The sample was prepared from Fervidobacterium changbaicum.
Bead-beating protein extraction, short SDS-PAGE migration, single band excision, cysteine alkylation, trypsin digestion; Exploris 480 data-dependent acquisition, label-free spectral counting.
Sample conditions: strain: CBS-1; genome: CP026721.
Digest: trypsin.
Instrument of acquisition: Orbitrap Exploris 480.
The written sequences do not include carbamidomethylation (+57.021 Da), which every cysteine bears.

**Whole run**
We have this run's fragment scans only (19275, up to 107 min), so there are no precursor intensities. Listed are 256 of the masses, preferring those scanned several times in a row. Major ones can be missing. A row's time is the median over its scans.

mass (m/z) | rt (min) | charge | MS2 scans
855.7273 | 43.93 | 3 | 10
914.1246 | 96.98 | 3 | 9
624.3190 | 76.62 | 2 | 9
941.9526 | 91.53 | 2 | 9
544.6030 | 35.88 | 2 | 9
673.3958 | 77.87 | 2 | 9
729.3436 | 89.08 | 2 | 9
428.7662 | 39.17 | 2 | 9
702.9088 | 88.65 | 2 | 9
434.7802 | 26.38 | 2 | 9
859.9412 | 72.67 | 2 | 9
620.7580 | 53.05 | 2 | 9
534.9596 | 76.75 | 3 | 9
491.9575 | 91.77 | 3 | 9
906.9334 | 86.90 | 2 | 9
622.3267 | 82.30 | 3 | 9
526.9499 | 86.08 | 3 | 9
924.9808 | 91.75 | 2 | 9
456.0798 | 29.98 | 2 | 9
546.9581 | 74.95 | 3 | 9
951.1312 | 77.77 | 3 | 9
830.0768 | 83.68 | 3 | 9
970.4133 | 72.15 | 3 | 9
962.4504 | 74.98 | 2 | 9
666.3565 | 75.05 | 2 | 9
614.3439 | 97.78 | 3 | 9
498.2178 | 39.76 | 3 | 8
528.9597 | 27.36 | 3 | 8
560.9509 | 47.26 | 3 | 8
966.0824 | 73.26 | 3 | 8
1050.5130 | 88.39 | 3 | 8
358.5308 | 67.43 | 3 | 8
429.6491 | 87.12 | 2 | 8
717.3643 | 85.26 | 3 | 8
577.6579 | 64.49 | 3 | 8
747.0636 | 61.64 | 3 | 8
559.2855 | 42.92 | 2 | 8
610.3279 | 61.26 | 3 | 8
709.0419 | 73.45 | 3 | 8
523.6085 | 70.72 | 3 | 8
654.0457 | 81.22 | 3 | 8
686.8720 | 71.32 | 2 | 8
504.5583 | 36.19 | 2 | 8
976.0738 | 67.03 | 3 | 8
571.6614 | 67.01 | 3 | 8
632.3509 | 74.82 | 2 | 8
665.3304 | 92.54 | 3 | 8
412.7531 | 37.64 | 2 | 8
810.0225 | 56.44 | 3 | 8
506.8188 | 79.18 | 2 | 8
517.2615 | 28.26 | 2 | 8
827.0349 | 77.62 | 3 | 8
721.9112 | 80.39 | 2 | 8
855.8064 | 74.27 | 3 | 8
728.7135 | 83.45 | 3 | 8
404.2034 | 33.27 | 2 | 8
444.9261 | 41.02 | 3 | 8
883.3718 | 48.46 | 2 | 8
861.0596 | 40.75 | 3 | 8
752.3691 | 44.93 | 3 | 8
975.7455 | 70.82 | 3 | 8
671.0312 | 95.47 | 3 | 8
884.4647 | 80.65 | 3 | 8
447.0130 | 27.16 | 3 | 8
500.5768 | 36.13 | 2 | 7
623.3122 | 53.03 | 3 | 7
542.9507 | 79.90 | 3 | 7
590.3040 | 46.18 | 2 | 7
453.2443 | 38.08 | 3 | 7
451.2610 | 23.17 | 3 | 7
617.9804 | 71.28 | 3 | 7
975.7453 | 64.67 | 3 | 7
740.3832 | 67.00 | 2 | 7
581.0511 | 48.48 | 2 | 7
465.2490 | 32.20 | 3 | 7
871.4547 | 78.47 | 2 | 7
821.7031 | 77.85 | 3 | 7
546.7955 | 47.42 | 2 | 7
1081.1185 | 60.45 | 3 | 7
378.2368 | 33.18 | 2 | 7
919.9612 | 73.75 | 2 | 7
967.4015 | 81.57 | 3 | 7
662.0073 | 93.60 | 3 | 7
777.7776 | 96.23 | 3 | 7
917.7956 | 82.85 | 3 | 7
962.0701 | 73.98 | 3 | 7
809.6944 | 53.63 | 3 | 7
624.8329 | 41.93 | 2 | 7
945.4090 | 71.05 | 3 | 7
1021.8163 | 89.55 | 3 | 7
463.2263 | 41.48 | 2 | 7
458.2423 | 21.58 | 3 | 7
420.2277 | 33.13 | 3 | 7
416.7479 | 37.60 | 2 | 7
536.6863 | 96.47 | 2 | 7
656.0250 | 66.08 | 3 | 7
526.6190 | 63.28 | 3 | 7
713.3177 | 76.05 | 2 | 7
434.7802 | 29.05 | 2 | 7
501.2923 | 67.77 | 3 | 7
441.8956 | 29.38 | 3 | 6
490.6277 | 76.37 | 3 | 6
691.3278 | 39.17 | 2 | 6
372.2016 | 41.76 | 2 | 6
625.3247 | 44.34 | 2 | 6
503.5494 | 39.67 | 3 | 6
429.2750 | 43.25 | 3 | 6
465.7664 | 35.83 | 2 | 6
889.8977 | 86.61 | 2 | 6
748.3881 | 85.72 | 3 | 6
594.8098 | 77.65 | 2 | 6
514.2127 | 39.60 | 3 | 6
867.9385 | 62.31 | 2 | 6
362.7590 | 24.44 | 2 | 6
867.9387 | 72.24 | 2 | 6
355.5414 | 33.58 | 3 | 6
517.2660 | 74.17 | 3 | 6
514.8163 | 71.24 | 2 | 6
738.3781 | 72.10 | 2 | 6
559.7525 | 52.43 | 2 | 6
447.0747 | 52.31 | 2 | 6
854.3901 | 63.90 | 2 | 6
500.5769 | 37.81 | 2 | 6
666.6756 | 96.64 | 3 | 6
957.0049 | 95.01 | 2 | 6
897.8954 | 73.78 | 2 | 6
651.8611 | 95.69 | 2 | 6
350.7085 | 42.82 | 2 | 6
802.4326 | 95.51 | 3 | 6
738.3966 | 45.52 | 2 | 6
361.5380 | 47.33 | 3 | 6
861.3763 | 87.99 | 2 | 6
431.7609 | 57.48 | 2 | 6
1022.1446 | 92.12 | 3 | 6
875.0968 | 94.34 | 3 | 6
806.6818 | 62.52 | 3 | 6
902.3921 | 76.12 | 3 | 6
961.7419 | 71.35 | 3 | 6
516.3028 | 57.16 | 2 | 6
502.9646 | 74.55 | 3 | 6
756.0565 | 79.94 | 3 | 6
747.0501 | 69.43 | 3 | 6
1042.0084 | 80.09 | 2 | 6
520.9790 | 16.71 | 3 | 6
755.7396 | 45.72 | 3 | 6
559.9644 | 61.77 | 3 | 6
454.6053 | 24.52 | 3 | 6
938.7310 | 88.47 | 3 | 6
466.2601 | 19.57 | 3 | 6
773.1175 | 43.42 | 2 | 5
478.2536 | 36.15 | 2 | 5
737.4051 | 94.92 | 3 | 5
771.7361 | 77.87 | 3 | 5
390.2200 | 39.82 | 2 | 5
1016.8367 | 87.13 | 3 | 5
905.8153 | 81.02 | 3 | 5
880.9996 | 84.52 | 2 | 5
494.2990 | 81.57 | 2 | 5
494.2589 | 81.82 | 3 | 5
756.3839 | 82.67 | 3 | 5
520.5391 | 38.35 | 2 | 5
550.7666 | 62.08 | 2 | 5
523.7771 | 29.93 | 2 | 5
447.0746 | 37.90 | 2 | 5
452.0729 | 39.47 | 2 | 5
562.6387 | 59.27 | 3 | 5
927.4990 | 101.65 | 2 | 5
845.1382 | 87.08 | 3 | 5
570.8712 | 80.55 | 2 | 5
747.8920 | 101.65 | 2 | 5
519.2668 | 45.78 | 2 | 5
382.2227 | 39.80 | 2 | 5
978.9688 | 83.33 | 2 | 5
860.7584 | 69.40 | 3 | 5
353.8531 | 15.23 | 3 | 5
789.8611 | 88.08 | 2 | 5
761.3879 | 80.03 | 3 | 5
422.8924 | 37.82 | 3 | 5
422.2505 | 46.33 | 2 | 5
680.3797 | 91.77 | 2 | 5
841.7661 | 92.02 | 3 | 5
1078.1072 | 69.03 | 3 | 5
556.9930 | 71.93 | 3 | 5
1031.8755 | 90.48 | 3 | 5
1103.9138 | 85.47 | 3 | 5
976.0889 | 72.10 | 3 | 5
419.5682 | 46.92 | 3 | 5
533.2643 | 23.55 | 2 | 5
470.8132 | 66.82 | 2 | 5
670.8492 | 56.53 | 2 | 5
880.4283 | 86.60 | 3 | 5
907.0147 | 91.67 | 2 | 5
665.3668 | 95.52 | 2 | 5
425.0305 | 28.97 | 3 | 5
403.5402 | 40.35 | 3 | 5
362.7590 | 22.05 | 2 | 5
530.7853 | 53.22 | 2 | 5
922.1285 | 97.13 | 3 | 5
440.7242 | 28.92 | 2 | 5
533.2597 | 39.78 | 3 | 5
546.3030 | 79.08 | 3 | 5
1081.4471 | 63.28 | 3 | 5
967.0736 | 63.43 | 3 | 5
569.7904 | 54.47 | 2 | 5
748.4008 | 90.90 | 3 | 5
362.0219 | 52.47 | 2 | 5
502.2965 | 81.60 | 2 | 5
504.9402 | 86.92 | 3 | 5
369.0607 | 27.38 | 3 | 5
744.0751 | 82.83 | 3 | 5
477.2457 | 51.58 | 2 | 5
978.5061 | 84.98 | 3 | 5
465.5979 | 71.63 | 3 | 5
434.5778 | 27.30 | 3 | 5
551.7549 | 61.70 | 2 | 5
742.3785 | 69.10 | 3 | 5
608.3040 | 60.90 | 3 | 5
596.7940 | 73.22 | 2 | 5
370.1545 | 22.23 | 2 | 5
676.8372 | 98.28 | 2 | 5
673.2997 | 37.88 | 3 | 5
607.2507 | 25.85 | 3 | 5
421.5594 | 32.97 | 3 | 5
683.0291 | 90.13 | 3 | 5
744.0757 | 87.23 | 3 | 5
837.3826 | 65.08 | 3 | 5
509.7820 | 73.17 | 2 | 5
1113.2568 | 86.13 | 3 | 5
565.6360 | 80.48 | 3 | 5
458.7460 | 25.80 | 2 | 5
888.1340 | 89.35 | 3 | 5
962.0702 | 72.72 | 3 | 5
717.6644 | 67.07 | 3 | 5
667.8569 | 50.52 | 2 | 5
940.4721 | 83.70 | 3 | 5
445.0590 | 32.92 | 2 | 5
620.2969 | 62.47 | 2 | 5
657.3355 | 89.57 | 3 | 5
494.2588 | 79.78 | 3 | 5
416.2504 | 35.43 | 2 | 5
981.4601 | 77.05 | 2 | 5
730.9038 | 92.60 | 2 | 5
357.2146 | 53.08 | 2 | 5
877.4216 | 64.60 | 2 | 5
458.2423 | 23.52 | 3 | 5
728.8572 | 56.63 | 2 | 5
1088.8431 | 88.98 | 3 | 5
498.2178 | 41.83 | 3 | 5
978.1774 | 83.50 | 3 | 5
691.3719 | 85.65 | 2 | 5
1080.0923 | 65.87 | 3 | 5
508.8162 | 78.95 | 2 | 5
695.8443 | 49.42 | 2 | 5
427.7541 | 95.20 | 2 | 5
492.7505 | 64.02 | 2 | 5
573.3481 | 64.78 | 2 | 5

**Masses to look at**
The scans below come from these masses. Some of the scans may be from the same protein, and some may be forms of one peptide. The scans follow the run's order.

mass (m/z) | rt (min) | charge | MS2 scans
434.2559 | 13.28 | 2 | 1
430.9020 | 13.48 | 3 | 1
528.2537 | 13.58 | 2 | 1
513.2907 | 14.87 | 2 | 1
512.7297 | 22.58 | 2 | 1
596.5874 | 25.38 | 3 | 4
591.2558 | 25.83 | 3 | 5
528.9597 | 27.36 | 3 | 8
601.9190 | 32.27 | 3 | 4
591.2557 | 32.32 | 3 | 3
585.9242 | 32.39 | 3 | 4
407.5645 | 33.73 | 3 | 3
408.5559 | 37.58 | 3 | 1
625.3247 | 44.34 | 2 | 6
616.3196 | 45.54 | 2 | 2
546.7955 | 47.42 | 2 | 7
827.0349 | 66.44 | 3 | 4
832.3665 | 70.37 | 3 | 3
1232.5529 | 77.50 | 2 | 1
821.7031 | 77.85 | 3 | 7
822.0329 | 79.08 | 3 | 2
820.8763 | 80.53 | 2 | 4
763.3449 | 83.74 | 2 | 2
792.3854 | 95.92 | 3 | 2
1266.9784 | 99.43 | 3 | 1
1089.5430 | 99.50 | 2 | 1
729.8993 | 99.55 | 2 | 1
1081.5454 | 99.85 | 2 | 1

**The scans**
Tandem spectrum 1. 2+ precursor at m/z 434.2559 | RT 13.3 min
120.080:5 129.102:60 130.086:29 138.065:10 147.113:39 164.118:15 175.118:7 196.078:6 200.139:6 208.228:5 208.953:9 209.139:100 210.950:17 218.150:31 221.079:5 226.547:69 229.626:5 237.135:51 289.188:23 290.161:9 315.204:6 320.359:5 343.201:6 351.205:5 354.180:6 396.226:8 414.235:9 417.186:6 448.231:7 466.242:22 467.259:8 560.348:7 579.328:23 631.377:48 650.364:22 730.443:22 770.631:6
Peptide call: HVAGTIAAK
Match probability: 99%
Protein: Peptidase S8 (CBS1_04240, A0ABX5QRB4)
Assigned peaks:
129.102 y1-H2O
130.086 y1-NH3
147.113 y1
200.139 y2-H2O
209.139 a2
218.150 y2
237.135 b2
289.188 y3
343.201 int AGTI
448.231 b5-H2O
466.242 b5
560.348 y6
579.328 b6
631.377 y7
650.364 b7
730.443 y8

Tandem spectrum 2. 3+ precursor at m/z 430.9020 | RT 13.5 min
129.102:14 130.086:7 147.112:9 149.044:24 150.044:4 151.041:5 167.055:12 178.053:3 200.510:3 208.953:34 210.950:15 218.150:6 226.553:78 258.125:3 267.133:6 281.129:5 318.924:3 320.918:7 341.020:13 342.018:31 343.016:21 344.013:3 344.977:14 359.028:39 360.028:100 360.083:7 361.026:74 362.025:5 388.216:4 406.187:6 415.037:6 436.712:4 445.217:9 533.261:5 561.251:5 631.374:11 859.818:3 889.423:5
Relative to scan 1, this peptide measures about 423.19 Da heavier. Recurring here: that scan's y1, y2 and y7. Shifted by that mass: scan 1's b5 to 889.423 (b10 here).
Peptide call: GAHGTHVAGTIAAK
Match probability: 85%
Protein: Peptidase S8 (CBS1_04240, A0ABX5QRB4)
Assigned peaks:
129.102 y1-H2O
130.086 y1-NH3
147.112 y1
218.150 y2
281.129 b6^2+
388.216 y12^3+
445.217 b10^2+
561.251 b6
631.374 y7
889.423 b10

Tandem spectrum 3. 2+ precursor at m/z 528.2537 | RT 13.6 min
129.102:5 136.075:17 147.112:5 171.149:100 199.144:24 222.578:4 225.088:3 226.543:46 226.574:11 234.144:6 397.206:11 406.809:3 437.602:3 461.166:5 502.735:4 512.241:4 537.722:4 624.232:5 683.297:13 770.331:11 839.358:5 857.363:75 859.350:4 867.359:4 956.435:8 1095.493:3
Peptide call: VVSSGNDYSK
Match probability: 99%
Protein: Peptidase S8 (CBS1_04240, A0ABX5QRB4)
Assigned peaks:
129.102 y1-H2O
136.075 immonium Y
147.112 y1
171.149 a2
199.144 b2
234.144 y2
397.206 y3
512.241 y4
683.297 y6
770.331 y7
839.358 y8-H2O
857.363 y8
956.435 y9

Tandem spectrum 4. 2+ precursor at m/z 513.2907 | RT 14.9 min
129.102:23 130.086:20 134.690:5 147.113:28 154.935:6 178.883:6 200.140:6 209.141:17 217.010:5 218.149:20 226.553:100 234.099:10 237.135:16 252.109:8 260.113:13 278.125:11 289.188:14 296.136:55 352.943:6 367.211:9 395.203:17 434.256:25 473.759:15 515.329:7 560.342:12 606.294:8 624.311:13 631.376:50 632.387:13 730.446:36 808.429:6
Against scan 1, the neutral mass is about 158.07 Da heavier. The peaks in common include scan 1's y1, y2, y3, y6, y7 and y8. Moved by the same mass: that scan's b2 to 395.203 (b4 here), b5 to 624.311 (b7 here), b7 to 808.429 (b9 here).
Peptide call: GTHVAGTIAAK
Match probability: 99%
Protein: Peptidase S8 (CBS1_04240, A0ABX5QRB4)
Assigned peaks:
129.102 y1-H2O
130.086 y1-NH3
147.113 y1
200.140 y2-H2O
209.141 int HV-CO
218.149 y2
237.135 int HV
278.125 b3-H2O
289.188 y3
296.136 b3
367.211 a4
395.203 b4
434.256 y9^2+
560.342 y6
606.294 b7-H2O
624.311 b7
631.376 y7
730.446 y8
808.429 b9

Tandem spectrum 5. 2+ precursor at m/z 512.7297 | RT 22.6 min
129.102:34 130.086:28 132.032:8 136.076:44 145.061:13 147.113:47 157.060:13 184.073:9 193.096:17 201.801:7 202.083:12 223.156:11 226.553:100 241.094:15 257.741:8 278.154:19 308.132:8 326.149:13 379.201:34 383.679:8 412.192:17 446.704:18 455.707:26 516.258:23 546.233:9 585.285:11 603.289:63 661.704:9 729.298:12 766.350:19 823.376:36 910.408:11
Peptide call: GGSGYSHTMK
Match probability: 99%
Protein: Peptidase S8 (CBS1_04240, A0ABX5QRB4)
Assigned peaks:
129.102 y1-H2O
130.086 y1-NH3
136.076 immonium Y
145.061 int GS
147.113 y1
184.073 b3-H2O
202.083 b3
241.094 b4-H2O
278.154 y2
326.149 int SHT
379.201 y3
383.679 y6^2+
412.192 y7^2+
446.704 y8-H2O^2+
455.707 y8^2+
516.258 y4
585.285 y5-H2O
603.289 y5
729.298 b8-H2O
766.350 y6
823.376 y7
910.408 y8

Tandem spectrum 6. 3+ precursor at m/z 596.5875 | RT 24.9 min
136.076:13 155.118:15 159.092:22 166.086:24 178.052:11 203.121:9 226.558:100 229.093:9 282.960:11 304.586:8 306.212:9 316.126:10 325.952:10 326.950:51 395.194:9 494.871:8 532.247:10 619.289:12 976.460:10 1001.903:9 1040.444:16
Peptide call: VM[+15.9949]NNSWGGSGYSHTM[+15.9949]K
Match probability: 90%
Protein: Peptidase S8 (CBS1_04240, A0ABX5QRB4)
Assigned peaks:
136.076 immonium Y
159.092 immonium W
316.126 int NNS
395.194 y3
532.247 y4
619.289 y5
1040.444 y10

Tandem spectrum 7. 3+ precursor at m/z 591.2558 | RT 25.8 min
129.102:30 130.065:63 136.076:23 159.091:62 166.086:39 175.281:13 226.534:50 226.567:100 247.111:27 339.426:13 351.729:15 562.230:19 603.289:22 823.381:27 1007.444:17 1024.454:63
Peptide call: VM[+15.9949]NNSWGGSGYSHTMK
Match probability: 90%
Protein: Peptidase S8 (CBS1_04240, A0ABX5QRB4)
Assigned peaks:
129.102 y1-H2O
136.076 immonium Y
159.091 immonium W
247.111 b2
562.230 b5
603.289 y5
823.381 y7
1024.454 y10

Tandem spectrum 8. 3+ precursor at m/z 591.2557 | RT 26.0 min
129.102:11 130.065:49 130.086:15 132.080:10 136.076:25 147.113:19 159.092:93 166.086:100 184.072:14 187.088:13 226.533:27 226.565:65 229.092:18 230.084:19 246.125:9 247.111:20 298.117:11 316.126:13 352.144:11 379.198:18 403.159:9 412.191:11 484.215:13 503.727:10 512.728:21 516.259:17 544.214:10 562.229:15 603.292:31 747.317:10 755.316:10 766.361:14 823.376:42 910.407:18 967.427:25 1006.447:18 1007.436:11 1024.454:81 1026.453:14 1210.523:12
Same precursor as scan 7 and at about the same time. Recurring here: scan 7's b2, b5, y5, y7 and y10.
Peptide call: VM[+15.9949]NNSWGGSGYSHTMK
Match probability: 99%
Protein: Peptidase S8 (CBS1_04240, A0ABX5QRB4)
Assigned peaks:
129.102 y1-H2O
130.086 y1-NH3
136.076 immonium Y
147.113 y1
159.092 immonium W
229.092 int NN
247.111 b2
316.126 int NNS
379.198 y3
412.191 y7^2+
484.215 y9^2+
503.727 y10-H2O^2+
512.728 y10^2+
516.259 y4
544.214 b5-H2O
562.229 b5
603.292 y5
766.361 y6
823.376 y7
910.407 y8
967.427 y9
1006.447 y10-H2O
1007.436 y10-NH3
1024.454 y10
1210.523 y11

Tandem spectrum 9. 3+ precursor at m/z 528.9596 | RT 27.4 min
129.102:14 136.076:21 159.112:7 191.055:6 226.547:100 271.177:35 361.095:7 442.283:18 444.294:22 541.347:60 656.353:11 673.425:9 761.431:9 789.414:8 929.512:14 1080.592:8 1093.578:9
Peptide call: VQHKYPAGYPGVIR
Match probability: 90%
Protein: Peptidase S8 (CBS1_04240, A0ABX5QRB4)
Assigned peaks:
136.076 immonium Y
271.177 y5^2+
444.294 y4
541.347 y5
656.353 b5
761.431 y7

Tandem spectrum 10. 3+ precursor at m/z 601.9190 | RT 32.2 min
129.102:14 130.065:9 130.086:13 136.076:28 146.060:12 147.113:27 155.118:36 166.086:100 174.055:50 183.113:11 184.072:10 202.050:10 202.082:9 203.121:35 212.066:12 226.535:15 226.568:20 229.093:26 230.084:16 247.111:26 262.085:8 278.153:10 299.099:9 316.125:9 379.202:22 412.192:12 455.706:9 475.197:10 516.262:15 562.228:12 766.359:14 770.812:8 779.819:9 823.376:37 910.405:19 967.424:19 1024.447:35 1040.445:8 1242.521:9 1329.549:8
Relative to scan 7, this peptide measures about 31.99 Da heavier. Shared peaks include scan 7's b2, b5, y7 and y10.
Peptide call: VM[+15.9949]NNSW[+31.9898]GGSGYSHTMK
Match probability: 90%
Protein: Peptidase S8 (CBS1_04240, A0ABX5QRB4)
Assigned peaks:
129.102 y1-H2O
130.086 y1-NH3
136.076 immonium Y
147.113 y1
183.113 b2-CH4SO
184.072 int NS-H2O
202.082 int NS
229.093 int NN
247.111 b2
262.085 int M[+15.9949]N
278.153 y2
316.125 int NNS
379.202 y3
412.192 y7^2+
455.706 y8^2+
475.197 b4
516.262 y4
562.228 b5
766.359 y6
770.812 y14-NH3^2+
823.376 y7
910.405 y8
967.424 y9
1024.447 y10
1242.521 y11
1329.549 y12

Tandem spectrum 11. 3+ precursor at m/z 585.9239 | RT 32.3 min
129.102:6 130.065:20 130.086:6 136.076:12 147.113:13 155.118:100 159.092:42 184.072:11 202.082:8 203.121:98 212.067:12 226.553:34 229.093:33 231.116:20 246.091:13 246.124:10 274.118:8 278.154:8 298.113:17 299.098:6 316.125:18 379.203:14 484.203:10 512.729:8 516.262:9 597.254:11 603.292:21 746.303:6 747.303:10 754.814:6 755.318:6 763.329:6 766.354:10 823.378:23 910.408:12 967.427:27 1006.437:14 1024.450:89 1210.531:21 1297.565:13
Relative to scan 8, the neutral mass is about 16.00 Da lighter. Recurring here: scan 8's y5, y6, y7, y8, y9, y10, y10^2+ and y11. Shifted by that mass: that scan's b2 to 231.116.
Peptide call: VMNNSWGGSGYSHTMK
Match probability: 99%
Protein: Peptidase S8 (CBS1_04240, A0ABX5QRB4)
Assigned peaks:
129.102 y1-H2O
130.086 y1-NH3
136.076 immonium Y
147.113 y1
159.092 immonium W
184.072 int NS-H2O
202.082 int NS
203.121 a2
229.093 int NN
231.116 b2
246.091 int MN
246.124 int SW-CO
274.118 int SW
278.154 y2
298.113 int NNS-H2O
316.125 int NNS
379.203 y3
512.729 y10^2+
516.262 y4
597.254 y11-NH3^2+
603.292 y5
754.814 y14-NH3^2+
755.318 y14-NH3^2+ isotope
763.329 y14^2+
766.354 y6
823.378 y7
910.408 y8
967.427 y9
1006.437 y10-H2O
1024.450 y10
1210.531 y11
1297.565 y12

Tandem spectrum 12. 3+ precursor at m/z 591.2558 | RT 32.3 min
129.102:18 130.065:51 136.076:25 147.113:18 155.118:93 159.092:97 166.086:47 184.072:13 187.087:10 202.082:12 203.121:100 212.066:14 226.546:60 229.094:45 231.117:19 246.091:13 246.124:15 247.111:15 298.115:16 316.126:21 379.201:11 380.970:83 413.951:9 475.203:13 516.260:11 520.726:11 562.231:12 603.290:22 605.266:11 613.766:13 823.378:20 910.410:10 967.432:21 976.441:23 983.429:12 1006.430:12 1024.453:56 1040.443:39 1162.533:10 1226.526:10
Same precursor as scan 7, but 6 min later. The peaks in common include scan 7's b2, b5, y5, y7 and y10.
Peptide call: VM[+15.9949]NNSWGGSGYSHTMK
Match probability: 90%
Also possible: VMNNSW[+15.9949]GGSGYSHTMK, probability 5%
Protein: Peptidase S8 (CBS1_04240, A0ABX5QRB4)
Assigned peaks (top candidate):
129.102 y1-H2O
136.076 immonium Y
147.113 y1
159.092 immonium W
184.072 int GGS-H2O
202.082 int GGS
247.111 b2
298.115 int NNS-H2O
316.126 int NNS
379.201 y3
516.260 y4
562.231 b5
603.290 y5
823.378 y7
910.410 y8
967.432 y9
1024.453 y10

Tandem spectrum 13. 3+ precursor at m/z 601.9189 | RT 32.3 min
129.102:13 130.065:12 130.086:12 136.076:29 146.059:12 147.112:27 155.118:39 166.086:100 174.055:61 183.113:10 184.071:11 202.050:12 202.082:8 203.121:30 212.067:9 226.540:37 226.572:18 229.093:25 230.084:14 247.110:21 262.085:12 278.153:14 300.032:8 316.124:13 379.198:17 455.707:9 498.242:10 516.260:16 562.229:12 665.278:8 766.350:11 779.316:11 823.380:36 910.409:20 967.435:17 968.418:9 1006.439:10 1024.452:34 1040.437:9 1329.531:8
The same precursor as scan 10 and at about the same time. The peaks in common include that scan's y3, y4, y6, y7, y8, y8^2+, y9 and y10.
Peptide call: VM[+15.9949]NNSW[+31.9898]GGSGYSHTMK
Match probability: 90%
Protein: Peptidase S8 (CBS1_04240, A0ABX5QRB4)
Assigned peaks:
129.102 y1-H2O
130.086 y1-NH3
136.076 immonium Y
147.112 y1
183.113 b2-CH4SO
184.071 int NS-H2O
202.082 int NS
229.093 int NN
247.110 b2
262.085 int M[+15.9949]N
278.153 y2
316.124 int NNS
379.198 y3
455.707 y8^2+
498.242 y4-H2O
516.260 y4
562.229 b5
665.278 y12^2+
766.350 y6
779.316 y14^2+
823.380 y7
910.409 y8
967.435 y9
1006.439 y10-H2O
1024.452 y10

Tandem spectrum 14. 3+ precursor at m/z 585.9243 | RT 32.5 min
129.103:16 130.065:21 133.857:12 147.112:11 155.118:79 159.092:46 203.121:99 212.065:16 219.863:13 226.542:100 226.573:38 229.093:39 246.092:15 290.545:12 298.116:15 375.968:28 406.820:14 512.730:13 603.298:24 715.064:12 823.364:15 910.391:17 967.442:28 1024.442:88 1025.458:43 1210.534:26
The same precursor as scan 11 and at about the same time. The peaks in common include scan 11's y1, y5, y7, y8, y9, y10, y10^2+ and y11.
Peptide call: VMNNSWGGSGYSHTMK
Match probability: 90%
Protein: Peptidase S8 (CBS1_04240, A0ABX5QRB4)
Assigned peaks:
129.103 y1-H2O
147.112 y1
159.092 immonium W
203.121 a2
229.093 int NN
246.092 int MN
512.730 y10^2+
603.298 y5
823.364 y7
910.391 y8
967.442 y9
1024.442 y10
1210.534 y11

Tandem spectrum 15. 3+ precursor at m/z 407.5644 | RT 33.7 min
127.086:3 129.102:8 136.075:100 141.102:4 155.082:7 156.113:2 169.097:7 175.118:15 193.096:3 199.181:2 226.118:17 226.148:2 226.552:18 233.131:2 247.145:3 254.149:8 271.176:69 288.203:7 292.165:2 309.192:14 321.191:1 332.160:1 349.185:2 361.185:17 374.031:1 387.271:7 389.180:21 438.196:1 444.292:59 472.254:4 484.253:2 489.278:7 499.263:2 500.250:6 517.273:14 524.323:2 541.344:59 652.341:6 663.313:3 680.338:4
Compared with scan 9, this peptide measures about 364.19 Da lighter. Recurring here: that scan's y4, y5 and y5^2+. Shifted by that mass: that scan's b5 to 292.165 (b2 here).
Peptide call: KYPAGYPGVIR
Match probability: 99%
Protein: Peptidase S8 (CBS1_04240, A0ABX5QRB4)
Assigned peaks:
127.086 int PG-CO
136.075 immonium Y
141.102 int PA-CO
155.082 int PG
169.097 int PA
175.118 y1
226.118 int PAG
254.149 int PGV
271.176 y5^2+
288.203 y2
292.165 b2
332.160 b6-NH3^2+
387.271 y3
389.180 int YPAG
444.292 y4
489.278 a5
499.263 b5-H2O
500.250 b5-NH3
517.273 b5
541.344 y5
652.341 a6
663.313 b6-NH3
680.338 b6

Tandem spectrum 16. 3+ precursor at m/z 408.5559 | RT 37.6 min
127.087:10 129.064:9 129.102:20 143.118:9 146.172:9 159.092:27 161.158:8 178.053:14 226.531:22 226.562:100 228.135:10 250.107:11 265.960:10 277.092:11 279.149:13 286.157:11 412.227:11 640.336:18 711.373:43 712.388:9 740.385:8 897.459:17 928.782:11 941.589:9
Peptide call: AGVVWAVEHGAK
Match probability: 99%
Protein: Peptidase S8 (CBS1_04240, A0ABX5QRB4)
Assigned peaks:
129.064 b2
129.102 y1-H2O
159.092 immonium W
228.135 b3
412.227 y4
640.336 y6
711.373 y7
897.459 y8

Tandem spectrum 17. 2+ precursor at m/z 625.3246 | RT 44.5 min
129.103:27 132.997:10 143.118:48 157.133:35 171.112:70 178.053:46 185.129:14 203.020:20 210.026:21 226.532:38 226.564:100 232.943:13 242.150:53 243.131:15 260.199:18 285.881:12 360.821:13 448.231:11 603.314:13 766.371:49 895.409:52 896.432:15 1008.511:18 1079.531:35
Peptide call: VAALEYN[+0.9840]GGNIK
Match probability: 65%
Also possible: VAALEYNGGN[+0.9840]IK, probability 30%
Protein: Peptidase S8 (CBS1_04240, A0ABX5QRB4)
Assigned peaks (top candidate):
129.103 y1-H2O
143.118 a2
157.133 int AL-CO
171.112 b2
185.129 int AL
242.150 b3
243.131 int LE
260.199 y2
603.314 y6
766.371 y7
895.409 y8
1008.511 y9
1079.531 y10

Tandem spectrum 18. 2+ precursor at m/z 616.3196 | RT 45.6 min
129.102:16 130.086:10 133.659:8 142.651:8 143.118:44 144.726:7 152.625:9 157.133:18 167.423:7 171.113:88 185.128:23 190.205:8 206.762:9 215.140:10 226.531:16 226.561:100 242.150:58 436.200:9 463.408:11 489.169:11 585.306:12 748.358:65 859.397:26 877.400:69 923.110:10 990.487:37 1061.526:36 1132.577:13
Peptide call: VAALEYN[-17.0265]GGNIK
Match probability: 35%
Also possible: VAALEYNGGN[-17.0265]IK, probability 35%
Protein: Peptidase S8 (CBS1_04240, A0ABX5QRB4), if the peptide is right
Assigned peaks (top candidate):
129.102 y1-H2O
130.086 y1-NH3
143.118 a2
157.133 int AL-CO
171.113 b2
185.128 int AL
242.150 b3
585.306 y6
748.358 y7
859.397 y8-H2O
877.400 y8
990.487 y9
1061.526 y10
1132.577 y11

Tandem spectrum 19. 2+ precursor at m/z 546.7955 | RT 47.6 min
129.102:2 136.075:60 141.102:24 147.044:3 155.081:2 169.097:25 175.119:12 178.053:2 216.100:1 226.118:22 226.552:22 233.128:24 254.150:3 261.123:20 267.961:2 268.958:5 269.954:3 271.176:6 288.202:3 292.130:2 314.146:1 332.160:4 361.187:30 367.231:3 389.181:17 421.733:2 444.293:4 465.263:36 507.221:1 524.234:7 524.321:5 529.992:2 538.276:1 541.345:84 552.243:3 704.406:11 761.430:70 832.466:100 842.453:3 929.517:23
Against scan 15, this peptide measures about 128.09 Da lighter. Shared peaks include that scan's y1, y2, y4, y5 and y5^2+. Moved by the same mass: scan 15's b5 to 389.181 (b4 here), b6 to 552.243 (b5 here).
Peptide call: YPAGYPGVIR
Match probability: 99%
Protein: Peptidase S8 (CBS1_04240, A0ABX5QRB4)
Assigned peaks:
136.075 immonium Y
141.102 int PA-CO
155.081 int PG
169.097 int PA
175.119 y1
226.118 int PAG
233.128 a2
254.150 int PGV
261.123 b2
271.176 y5^2+
288.202 y2
292.130 int AGY
314.146 b3-H2O
332.160 b3
361.187 a4
367.231 int PGVI
389.181 b4
444.293 y4
465.263 y9^2+
524.321 y5-NH3
538.276 prec-NH3^2+
541.345 y5
552.243 b5
704.406 y6
761.430 y7
832.466 y8
929.517 y9

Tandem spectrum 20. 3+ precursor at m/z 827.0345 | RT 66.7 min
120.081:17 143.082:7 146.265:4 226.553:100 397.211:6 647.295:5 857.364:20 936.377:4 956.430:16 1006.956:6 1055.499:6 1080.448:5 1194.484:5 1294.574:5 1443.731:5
Relative to scan 3, the neutral mass is about 1423.59 Da heavier. Shared peaks include that scan's y3, y8 and y9.
Peptide call: AAFDYAM[+15.9949]DHGVVMVVSSGNDYSK
Match probability: 80%
Also possible: AAFDYAMDHGVVM[+15.9949]VVSSGNDYSK, probability 10%
Protein: Peptidase S8 (CBS1_04240, A0ABX5QRB4)
Assigned peaks (top candidate):
120.081 immonium F
143.082 b2
397.211 y3
857.364 y8
956.430 y9
1055.499 y10
1194.484 b11

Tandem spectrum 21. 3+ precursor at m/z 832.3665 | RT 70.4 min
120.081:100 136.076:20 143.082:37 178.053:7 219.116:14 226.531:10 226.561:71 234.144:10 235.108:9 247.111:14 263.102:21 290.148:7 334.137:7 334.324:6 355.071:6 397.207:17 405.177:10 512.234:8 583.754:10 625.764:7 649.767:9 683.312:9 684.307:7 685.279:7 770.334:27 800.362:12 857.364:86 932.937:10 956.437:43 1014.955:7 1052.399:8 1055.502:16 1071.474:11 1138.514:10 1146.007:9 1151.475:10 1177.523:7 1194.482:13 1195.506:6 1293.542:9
Compared with scan 3, this peptide measures about 1439.58 Da heavier. Recurring here: that scan's y2, y3, y4, y6, y7, y8 and y9.
Peptide call: AAFDYAM[+15.9949]DHGVVM[+15.9949]VVSSGNDYSK
Match probability: 99%
Protein: Peptidase S8 (CBS1_04240, A0ABX5QRB4)
Assigned peaks:
120.081 immonium F
136.076 immonium Y
143.082 b2
219.116 int VM[+15.9949]-CO
234.144 y2
235.108 int YA
247.111 int VM[+15.9949]
263.102 int FD
290.148 b3
397.207 y3
405.177 b4
512.234 y4
683.312 y6
770.334 y7
857.364 y8
956.437 y9
1055.502 y10
1194.482 b11
1293.542 b12

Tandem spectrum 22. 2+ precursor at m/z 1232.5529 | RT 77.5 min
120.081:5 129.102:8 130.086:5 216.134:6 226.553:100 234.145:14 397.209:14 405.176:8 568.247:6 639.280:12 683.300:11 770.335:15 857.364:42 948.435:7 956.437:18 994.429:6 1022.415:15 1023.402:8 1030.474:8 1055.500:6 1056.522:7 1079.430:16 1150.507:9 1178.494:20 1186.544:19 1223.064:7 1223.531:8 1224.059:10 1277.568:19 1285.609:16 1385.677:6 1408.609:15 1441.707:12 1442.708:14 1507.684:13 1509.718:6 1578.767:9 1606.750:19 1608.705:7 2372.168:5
Peptide call: AAFDYAMDHGVVMVVSSGNDYSK selected as M+1
Match probability: 99%
Protein: Peptidase S8 (CBS1_04240, A0ABX5QRB4)
Assigned peaks:
120.081 immonium F
129.102 y1-H2O
130.086 y1-NH3
216.134 y2-H2O
234.145 y2
397.209 y3
405.176 b4
568.247 b5
639.280 b6
683.300 y6
770.335 y7
857.364 y8
948.435 y18^2+
956.437 y9
1022.415 b9
1055.500 y10
1079.430 b10
1150.507 b22-NH3^2+
1178.494 b11
1186.544 y11
1223.064 prec-H2O^2+
1223.531 prec-NH3^2+
1277.568 b12
1285.609 y12
1408.609 b13
1441.707 y14
1442.708 y14 isotope
1507.684 b14
1578.767 y15
1606.750 b15

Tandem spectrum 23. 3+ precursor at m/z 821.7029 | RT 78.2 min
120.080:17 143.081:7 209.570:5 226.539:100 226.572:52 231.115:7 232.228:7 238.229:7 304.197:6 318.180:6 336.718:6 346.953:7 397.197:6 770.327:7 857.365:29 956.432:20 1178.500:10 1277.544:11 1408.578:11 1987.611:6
Against scan 21, this peptide measures about 31.99 Da lighter. The peaks in common include scan 21's b2, y8 and y9.
Peptide call: AAFDYAMDHGVVMVVSSGNDYSK
Match probability: 90%
Protein: Peptidase S8 (CBS1_04240, A0ABX5QRB4)
Assigned peaks:
120.080 immonium F
143.081 b2
770.327 b7
857.365 y8
956.432 y9
1178.500 b11
1277.544 b12
1408.578 b13

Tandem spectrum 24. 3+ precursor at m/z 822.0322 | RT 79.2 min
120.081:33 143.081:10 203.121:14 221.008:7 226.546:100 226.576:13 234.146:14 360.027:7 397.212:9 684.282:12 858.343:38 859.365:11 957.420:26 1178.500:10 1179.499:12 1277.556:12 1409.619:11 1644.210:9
Compared with scan 23, the neutral mass is about 0.99 Da heavier. Recurring here: that scan's b2, b11 and b12. Shifted by that mass: that scan's y8 to 858.343, y9 to 957.420.
Peptide call: AAFDYAMDHGVVMVVSSGN[+0.9840]DYSK
Match probability: 85%
Protein: Peptidase S8 (CBS1_04240, A0ABX5QRB4)
Assigned peaks:
120.081 immonium F
143.081 b2
234.146 y2
397.212 y3
684.282 y6
858.343 y8
957.420 y9
1178.500 b11
1179.499 b11 isotope
1277.556 b12

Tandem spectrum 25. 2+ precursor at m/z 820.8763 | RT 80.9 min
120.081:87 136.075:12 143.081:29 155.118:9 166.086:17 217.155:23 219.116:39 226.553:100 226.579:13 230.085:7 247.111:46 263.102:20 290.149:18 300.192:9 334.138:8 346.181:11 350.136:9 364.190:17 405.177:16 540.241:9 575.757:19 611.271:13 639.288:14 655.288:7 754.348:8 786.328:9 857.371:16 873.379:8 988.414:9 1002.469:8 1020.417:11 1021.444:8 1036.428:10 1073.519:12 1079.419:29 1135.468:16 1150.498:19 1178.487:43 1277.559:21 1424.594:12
Against scan 21, the neutral mass is about 854.34 Da lighter. The peaks in common include scan 21's b2, b3 and b4.
Peptide call: AAFDYAMDHGVVM[+15.9949]VV
Match probability: 99%
Protein: Peptidase S8 (CBS1_04240, A0ABX5QRB4)
Assigned peaks:
120.081 immonium F
136.075 immonium Y
143.081 b2
217.155 y2
219.116 int VM[+15.9949]-CO
247.111 int VM[+15.9949]
263.102 int FD
290.149 b3
300.192 y3-CH4SO
334.138 int AFD
346.181 y3-H2O
350.136 int DYA
364.190 y3
405.177 b4
1002.469 y9
1073.519 y10
1079.419 b10
1150.498 a11
1178.487 b11
1277.559 b12
1424.594 b13

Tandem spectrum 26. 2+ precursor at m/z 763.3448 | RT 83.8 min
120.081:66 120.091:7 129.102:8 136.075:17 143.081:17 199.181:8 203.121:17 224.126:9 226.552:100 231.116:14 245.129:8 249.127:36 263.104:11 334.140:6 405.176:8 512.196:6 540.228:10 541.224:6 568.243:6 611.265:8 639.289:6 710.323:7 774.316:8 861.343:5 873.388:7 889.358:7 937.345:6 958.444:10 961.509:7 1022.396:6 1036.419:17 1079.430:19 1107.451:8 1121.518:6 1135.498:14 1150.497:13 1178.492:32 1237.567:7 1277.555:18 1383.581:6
Relative to scan 23, this peptide measures about 937.41 Da lighter. The peaks in common include scan 23's b2, b11 and b12.
Peptide call: AAFDYAMDHGVVMV
Match probability: 99%
Protein: Peptidase S8 (CBS1_04240, A0ABX5QRB4)
Assigned peaks:
120.081 immonium F
136.075 immonium Y
143.081 b2
231.116 y2-H2O
249.127 y2
263.104 int FD
334.140 int AFD
405.176 b4
568.243 b5
639.289 b6
958.444 y9
1022.396 b9
1079.430 b10
1121.518 y10
1150.497 a11
1178.492 b11
1277.555 b12
1383.581 y12

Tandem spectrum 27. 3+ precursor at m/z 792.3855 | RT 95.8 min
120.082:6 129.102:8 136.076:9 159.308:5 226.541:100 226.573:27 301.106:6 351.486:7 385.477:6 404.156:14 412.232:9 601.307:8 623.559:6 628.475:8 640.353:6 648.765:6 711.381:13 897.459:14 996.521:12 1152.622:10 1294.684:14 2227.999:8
Relative to scan 16, this peptide measures about 1151.49 Da heavier. Recurring here: scan 16's y4, y7 and y8.
Peptide call: GGNGYVGDDFVAAGVVWAVEHGAK
Match probability: 90%
Protein: Peptidase S8 (CBS1_04240, A0ABX5QRB4)
Assigned peaks:
120.082 immonium F
129.102 y1-H2O
136.076 immonium Y
412.232 y4
640.353 y6
711.381 y7
897.459 y8
996.521 y9
1152.622 y11
1294.684 y13

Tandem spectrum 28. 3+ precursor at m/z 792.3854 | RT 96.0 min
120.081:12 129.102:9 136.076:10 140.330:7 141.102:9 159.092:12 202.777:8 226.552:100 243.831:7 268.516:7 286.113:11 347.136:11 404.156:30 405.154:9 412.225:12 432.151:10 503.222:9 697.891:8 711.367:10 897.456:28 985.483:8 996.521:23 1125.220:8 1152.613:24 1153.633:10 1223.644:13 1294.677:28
The same precursor as scan 27 and at about the same time. The peaks in common include that scan's y4, y7, y8, y9, y11 and y13.
Peptide call: GGNGYVGDDFVAAGVVWAVEHGAK
Match probability: 90%
Protein: Peptidase S8 (CBS1_04240, A0ABX5QRB4)
Assigned peaks:
120.081 immonium F
129.102 y1-H2O
136.076 immonium Y
159.092 immonium W
286.113 b4
412.225 y4
432.151 b5-NH3
711.367 y7
897.456 y8
996.521 y9
1152.613 y11
1223.644 y12
1294.677 y13

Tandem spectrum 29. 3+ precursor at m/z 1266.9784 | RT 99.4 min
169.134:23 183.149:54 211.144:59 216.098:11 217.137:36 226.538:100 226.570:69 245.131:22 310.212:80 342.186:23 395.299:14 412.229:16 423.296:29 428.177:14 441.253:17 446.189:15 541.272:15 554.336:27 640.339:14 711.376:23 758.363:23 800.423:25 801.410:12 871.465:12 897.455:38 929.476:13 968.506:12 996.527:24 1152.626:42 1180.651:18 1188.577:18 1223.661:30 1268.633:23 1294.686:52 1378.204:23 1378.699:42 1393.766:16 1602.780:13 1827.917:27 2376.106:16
Compared with scan 27, this peptide measures about 1423.78 Da heavier. The peaks in common include scan 27's y4, y6, y7, y8, y9, y11 and y13.
Peptide call: IMPIVIFDDPALVGGNGYVGDDFVAAGVVWAVEHGAK
Match probability: 90%
Protein: Peptidase S8 (CBS1_04240, A0ABX5QRB4)
Assigned peaks:
217.137 a2
245.131 b2
310.212 int PIV
342.186 b3
412.229 y4
423.296 int PIVI
441.253 int MPIV
541.272 y5
554.336 b5
640.339 y6
711.376 y7
897.455 y8
996.527 y9
1152.626 y11
1223.661 y12
1294.686 y13
1378.204 y28^2+
1378.699 y28^2+ isotope
1393.766 y14
1827.917 y18

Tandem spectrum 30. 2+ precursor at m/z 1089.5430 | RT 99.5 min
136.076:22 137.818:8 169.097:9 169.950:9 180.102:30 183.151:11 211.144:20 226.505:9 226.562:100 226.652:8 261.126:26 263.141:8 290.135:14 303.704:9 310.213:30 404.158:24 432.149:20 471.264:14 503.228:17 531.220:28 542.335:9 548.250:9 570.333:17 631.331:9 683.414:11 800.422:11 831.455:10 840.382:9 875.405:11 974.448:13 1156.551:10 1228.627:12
Peptide call: IM[+15.9949]PIVIFDDPALVGGNGYVGD
Match probability: 90%
Protein: Peptidase S8 (CBS1_04240, A0ABX5QRB4)
Assigned peaks:
136.076 immonium Y
261.126 b2
290.135 y3
310.213 int PIV
471.264 b4
542.335 a5
570.333 b5
683.414 b6
1228.627 b11

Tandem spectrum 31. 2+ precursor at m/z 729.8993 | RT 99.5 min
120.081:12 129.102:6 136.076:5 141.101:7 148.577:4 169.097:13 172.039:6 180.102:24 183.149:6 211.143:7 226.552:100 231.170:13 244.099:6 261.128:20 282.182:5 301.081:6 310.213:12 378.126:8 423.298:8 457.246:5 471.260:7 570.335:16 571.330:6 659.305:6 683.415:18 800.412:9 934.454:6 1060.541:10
Relative to scan 30, the neutral mass is about 719.29 Da lighter. Recurring here: that scan's b2, b4, b5 and b6.
Peptide call: IM[+15.9949]PIVIFDDPALV
Match probability: 99%
Protein: Peptidase S8 (CBS1_04240, A0ABX5QRB4)
Assigned peaks:
120.081 immonium F
231.170 y2
261.128 b2
282.182 int PAL
310.213 int PIV
423.298 int PIVI
457.246 int M[+15.9949]PIV
471.260 b4
570.335 b5
683.415 b6
1060.541 b9

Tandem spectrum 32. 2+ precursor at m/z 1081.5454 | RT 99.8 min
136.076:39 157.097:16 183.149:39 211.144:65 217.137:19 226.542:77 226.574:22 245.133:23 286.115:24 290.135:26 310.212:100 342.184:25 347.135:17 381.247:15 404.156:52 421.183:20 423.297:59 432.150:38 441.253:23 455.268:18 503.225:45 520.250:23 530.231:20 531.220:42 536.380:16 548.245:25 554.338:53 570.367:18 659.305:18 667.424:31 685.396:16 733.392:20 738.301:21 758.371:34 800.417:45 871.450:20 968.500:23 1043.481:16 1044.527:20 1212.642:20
Compared with scan 30, this peptide measures about 16.00 Da lighter. The peaks in common include that scan's y3. Moved by the same mass: that scan's b2 to 245.133, b4 to 455.268, b5 to 554.338, b6 to 667.424, b11 to 1212.642.
Peptide call: IMPIVIFDDPALVGGNGYVGD
Match probability: 90%
Protein: Peptidase S8 (CBS1_04240, A0ABX5QRB4)
Assigned peaks:
136.076 immonium Y
217.137 a2
245.133 b2
286.115 int GGNG
290.135 y3
310.212 int PIV
342.184 b3
381.247 int PALV
423.297 int PIVI
441.253 int MPIV
455.268 b4
554.338 b5
570.367 int PIVIF
667.424 b6
685.396 int PIVIFD
738.301 y8
1044.527 b9
1212.642 b11

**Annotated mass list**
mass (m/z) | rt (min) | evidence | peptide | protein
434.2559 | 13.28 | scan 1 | HVAGTIAAK | Peptidase S8 (A0ABX5QRB4)
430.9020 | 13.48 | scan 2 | GAHGTHVAGTIAAK | Peptidase S8 (A0ABX5QRB4)
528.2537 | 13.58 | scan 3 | VVSSGNDYSK | Peptidase S8 (A0ABX5QRB4)
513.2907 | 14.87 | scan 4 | GTHVAGTIAAK | Peptidase S8 (A0ABX5QRB4)
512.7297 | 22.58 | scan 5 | GGSGYSHTMK | Peptidase S8 (A0ABX5QRB4)
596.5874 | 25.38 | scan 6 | VM[+15.9949]NNSWGGSGYSHTM[+15.9949]K | Peptidase S8 (A0ABX5QRB4)
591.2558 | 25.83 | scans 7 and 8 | VM[+15.9949]NNSWGGSGYSHTMK | Peptidase S8 (A0ABX5QRB4)
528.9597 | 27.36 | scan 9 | VQHKYPAGYPGVIR | Peptidase S8 (A0ABX5QRB4)
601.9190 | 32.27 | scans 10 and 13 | VM[+15.9949]NNSW[+31.9898]GGSGYSHTMK | Peptidase S8 (A0ABX5QRB4)
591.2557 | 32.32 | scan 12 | VM[+15.9949]NNSWGGSGYSHTMK (site uncertain) | Peptidase S8 (A0ABX5QRB4)
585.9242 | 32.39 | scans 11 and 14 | VMNNSWGGSGYSHTMK | Peptidase S8 (A0ABX5QRB4)
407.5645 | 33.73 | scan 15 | KYPAGYPGVIR | Peptidase S8 (A0ABX5QRB4)
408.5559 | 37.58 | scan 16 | AGVVWAVEHGAK | Peptidase S8 (A0ABX5QRB4)
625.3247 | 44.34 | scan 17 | VAALEYN[+0.9840]GGNIK (site uncertain) | Peptidase S8 (A0ABX5QRB4)
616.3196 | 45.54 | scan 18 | VAALEYN[-17.0265]GGNIK (only a guess) | Peptidase S8 (A0ABX5QRB4), if the peptide is right
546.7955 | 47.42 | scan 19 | YPAGYPGVIR | Peptidase S8 (A0ABX5QRB4)
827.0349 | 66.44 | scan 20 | AAFDYAM[+15.9949]DHGVVMVVSSGNDYSK (site uncertain) | Peptidase S8 (A0ABX5QRB4)
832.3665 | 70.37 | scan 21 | AAFDYAM[+15.9949]DHGVVM[+15.9949]VVSSGNDYSK | Peptidase S8 (A0ABX5QRB4)
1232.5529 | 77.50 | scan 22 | AAFDYAMDHGVVMVVSSGNDYSK selected as M+1 | Peptidase S8 (A0ABX5QRB4)
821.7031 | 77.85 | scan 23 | AAFDYAMDHGVVMVVSSGNDYSK | Peptidase S8 (A0ABX5QRB4)
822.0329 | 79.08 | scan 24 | AAFDYAMDHGVVMVVSSGN[+0.9840]DYSK | Peptidase S8 (A0ABX5QRB4)
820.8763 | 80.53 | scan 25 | AAFDYAMDHGVVM[+15.9949]VV | Peptidase S8 (A0ABX5QRB4)
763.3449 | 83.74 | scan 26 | AAFDYAMDHGVVMV | Peptidase S8 (A0ABX5QRB4)
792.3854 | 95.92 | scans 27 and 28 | GGNGYVGDDFVAAGVVWAVEHGAK | Peptidase S8 (A0ABX5QRB4)
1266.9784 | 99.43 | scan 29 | IMPIVIFDDPALVGGNGYVGDDFVAAGVVWAVEHGAK | Peptidase S8 (A0ABX5QRB4)
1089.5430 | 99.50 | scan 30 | IM[+15.9949]PIVIFDDPALVGGNGYVGD | Peptidase S8 (A0ABX5QRB4)
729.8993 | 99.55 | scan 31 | IM[+15.9949]PIVIFDDPALV | Peptidase S8 (A0ABX5QRB4)
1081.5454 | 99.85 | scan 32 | IMPIVIFDDPALVGGNGYVGD | Peptidase S8 (A0ABX5QRB4)

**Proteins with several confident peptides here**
- Scans 1, 2, 3, 4, 5, 6, 7, 8, 9, 10, 11, 12, 13, 14, 15, 16, 17, 19, 20, 21, 22, 23, 24, 25, 26, 27, 28, 29, 30, 31 and 32: 18 peptides of Peptidase S8 (CBS1_04240, A0ABX5QRB4). These scans cover residues 221-234 and 249-350 of its 686 residues. Scan 18 may belong here too.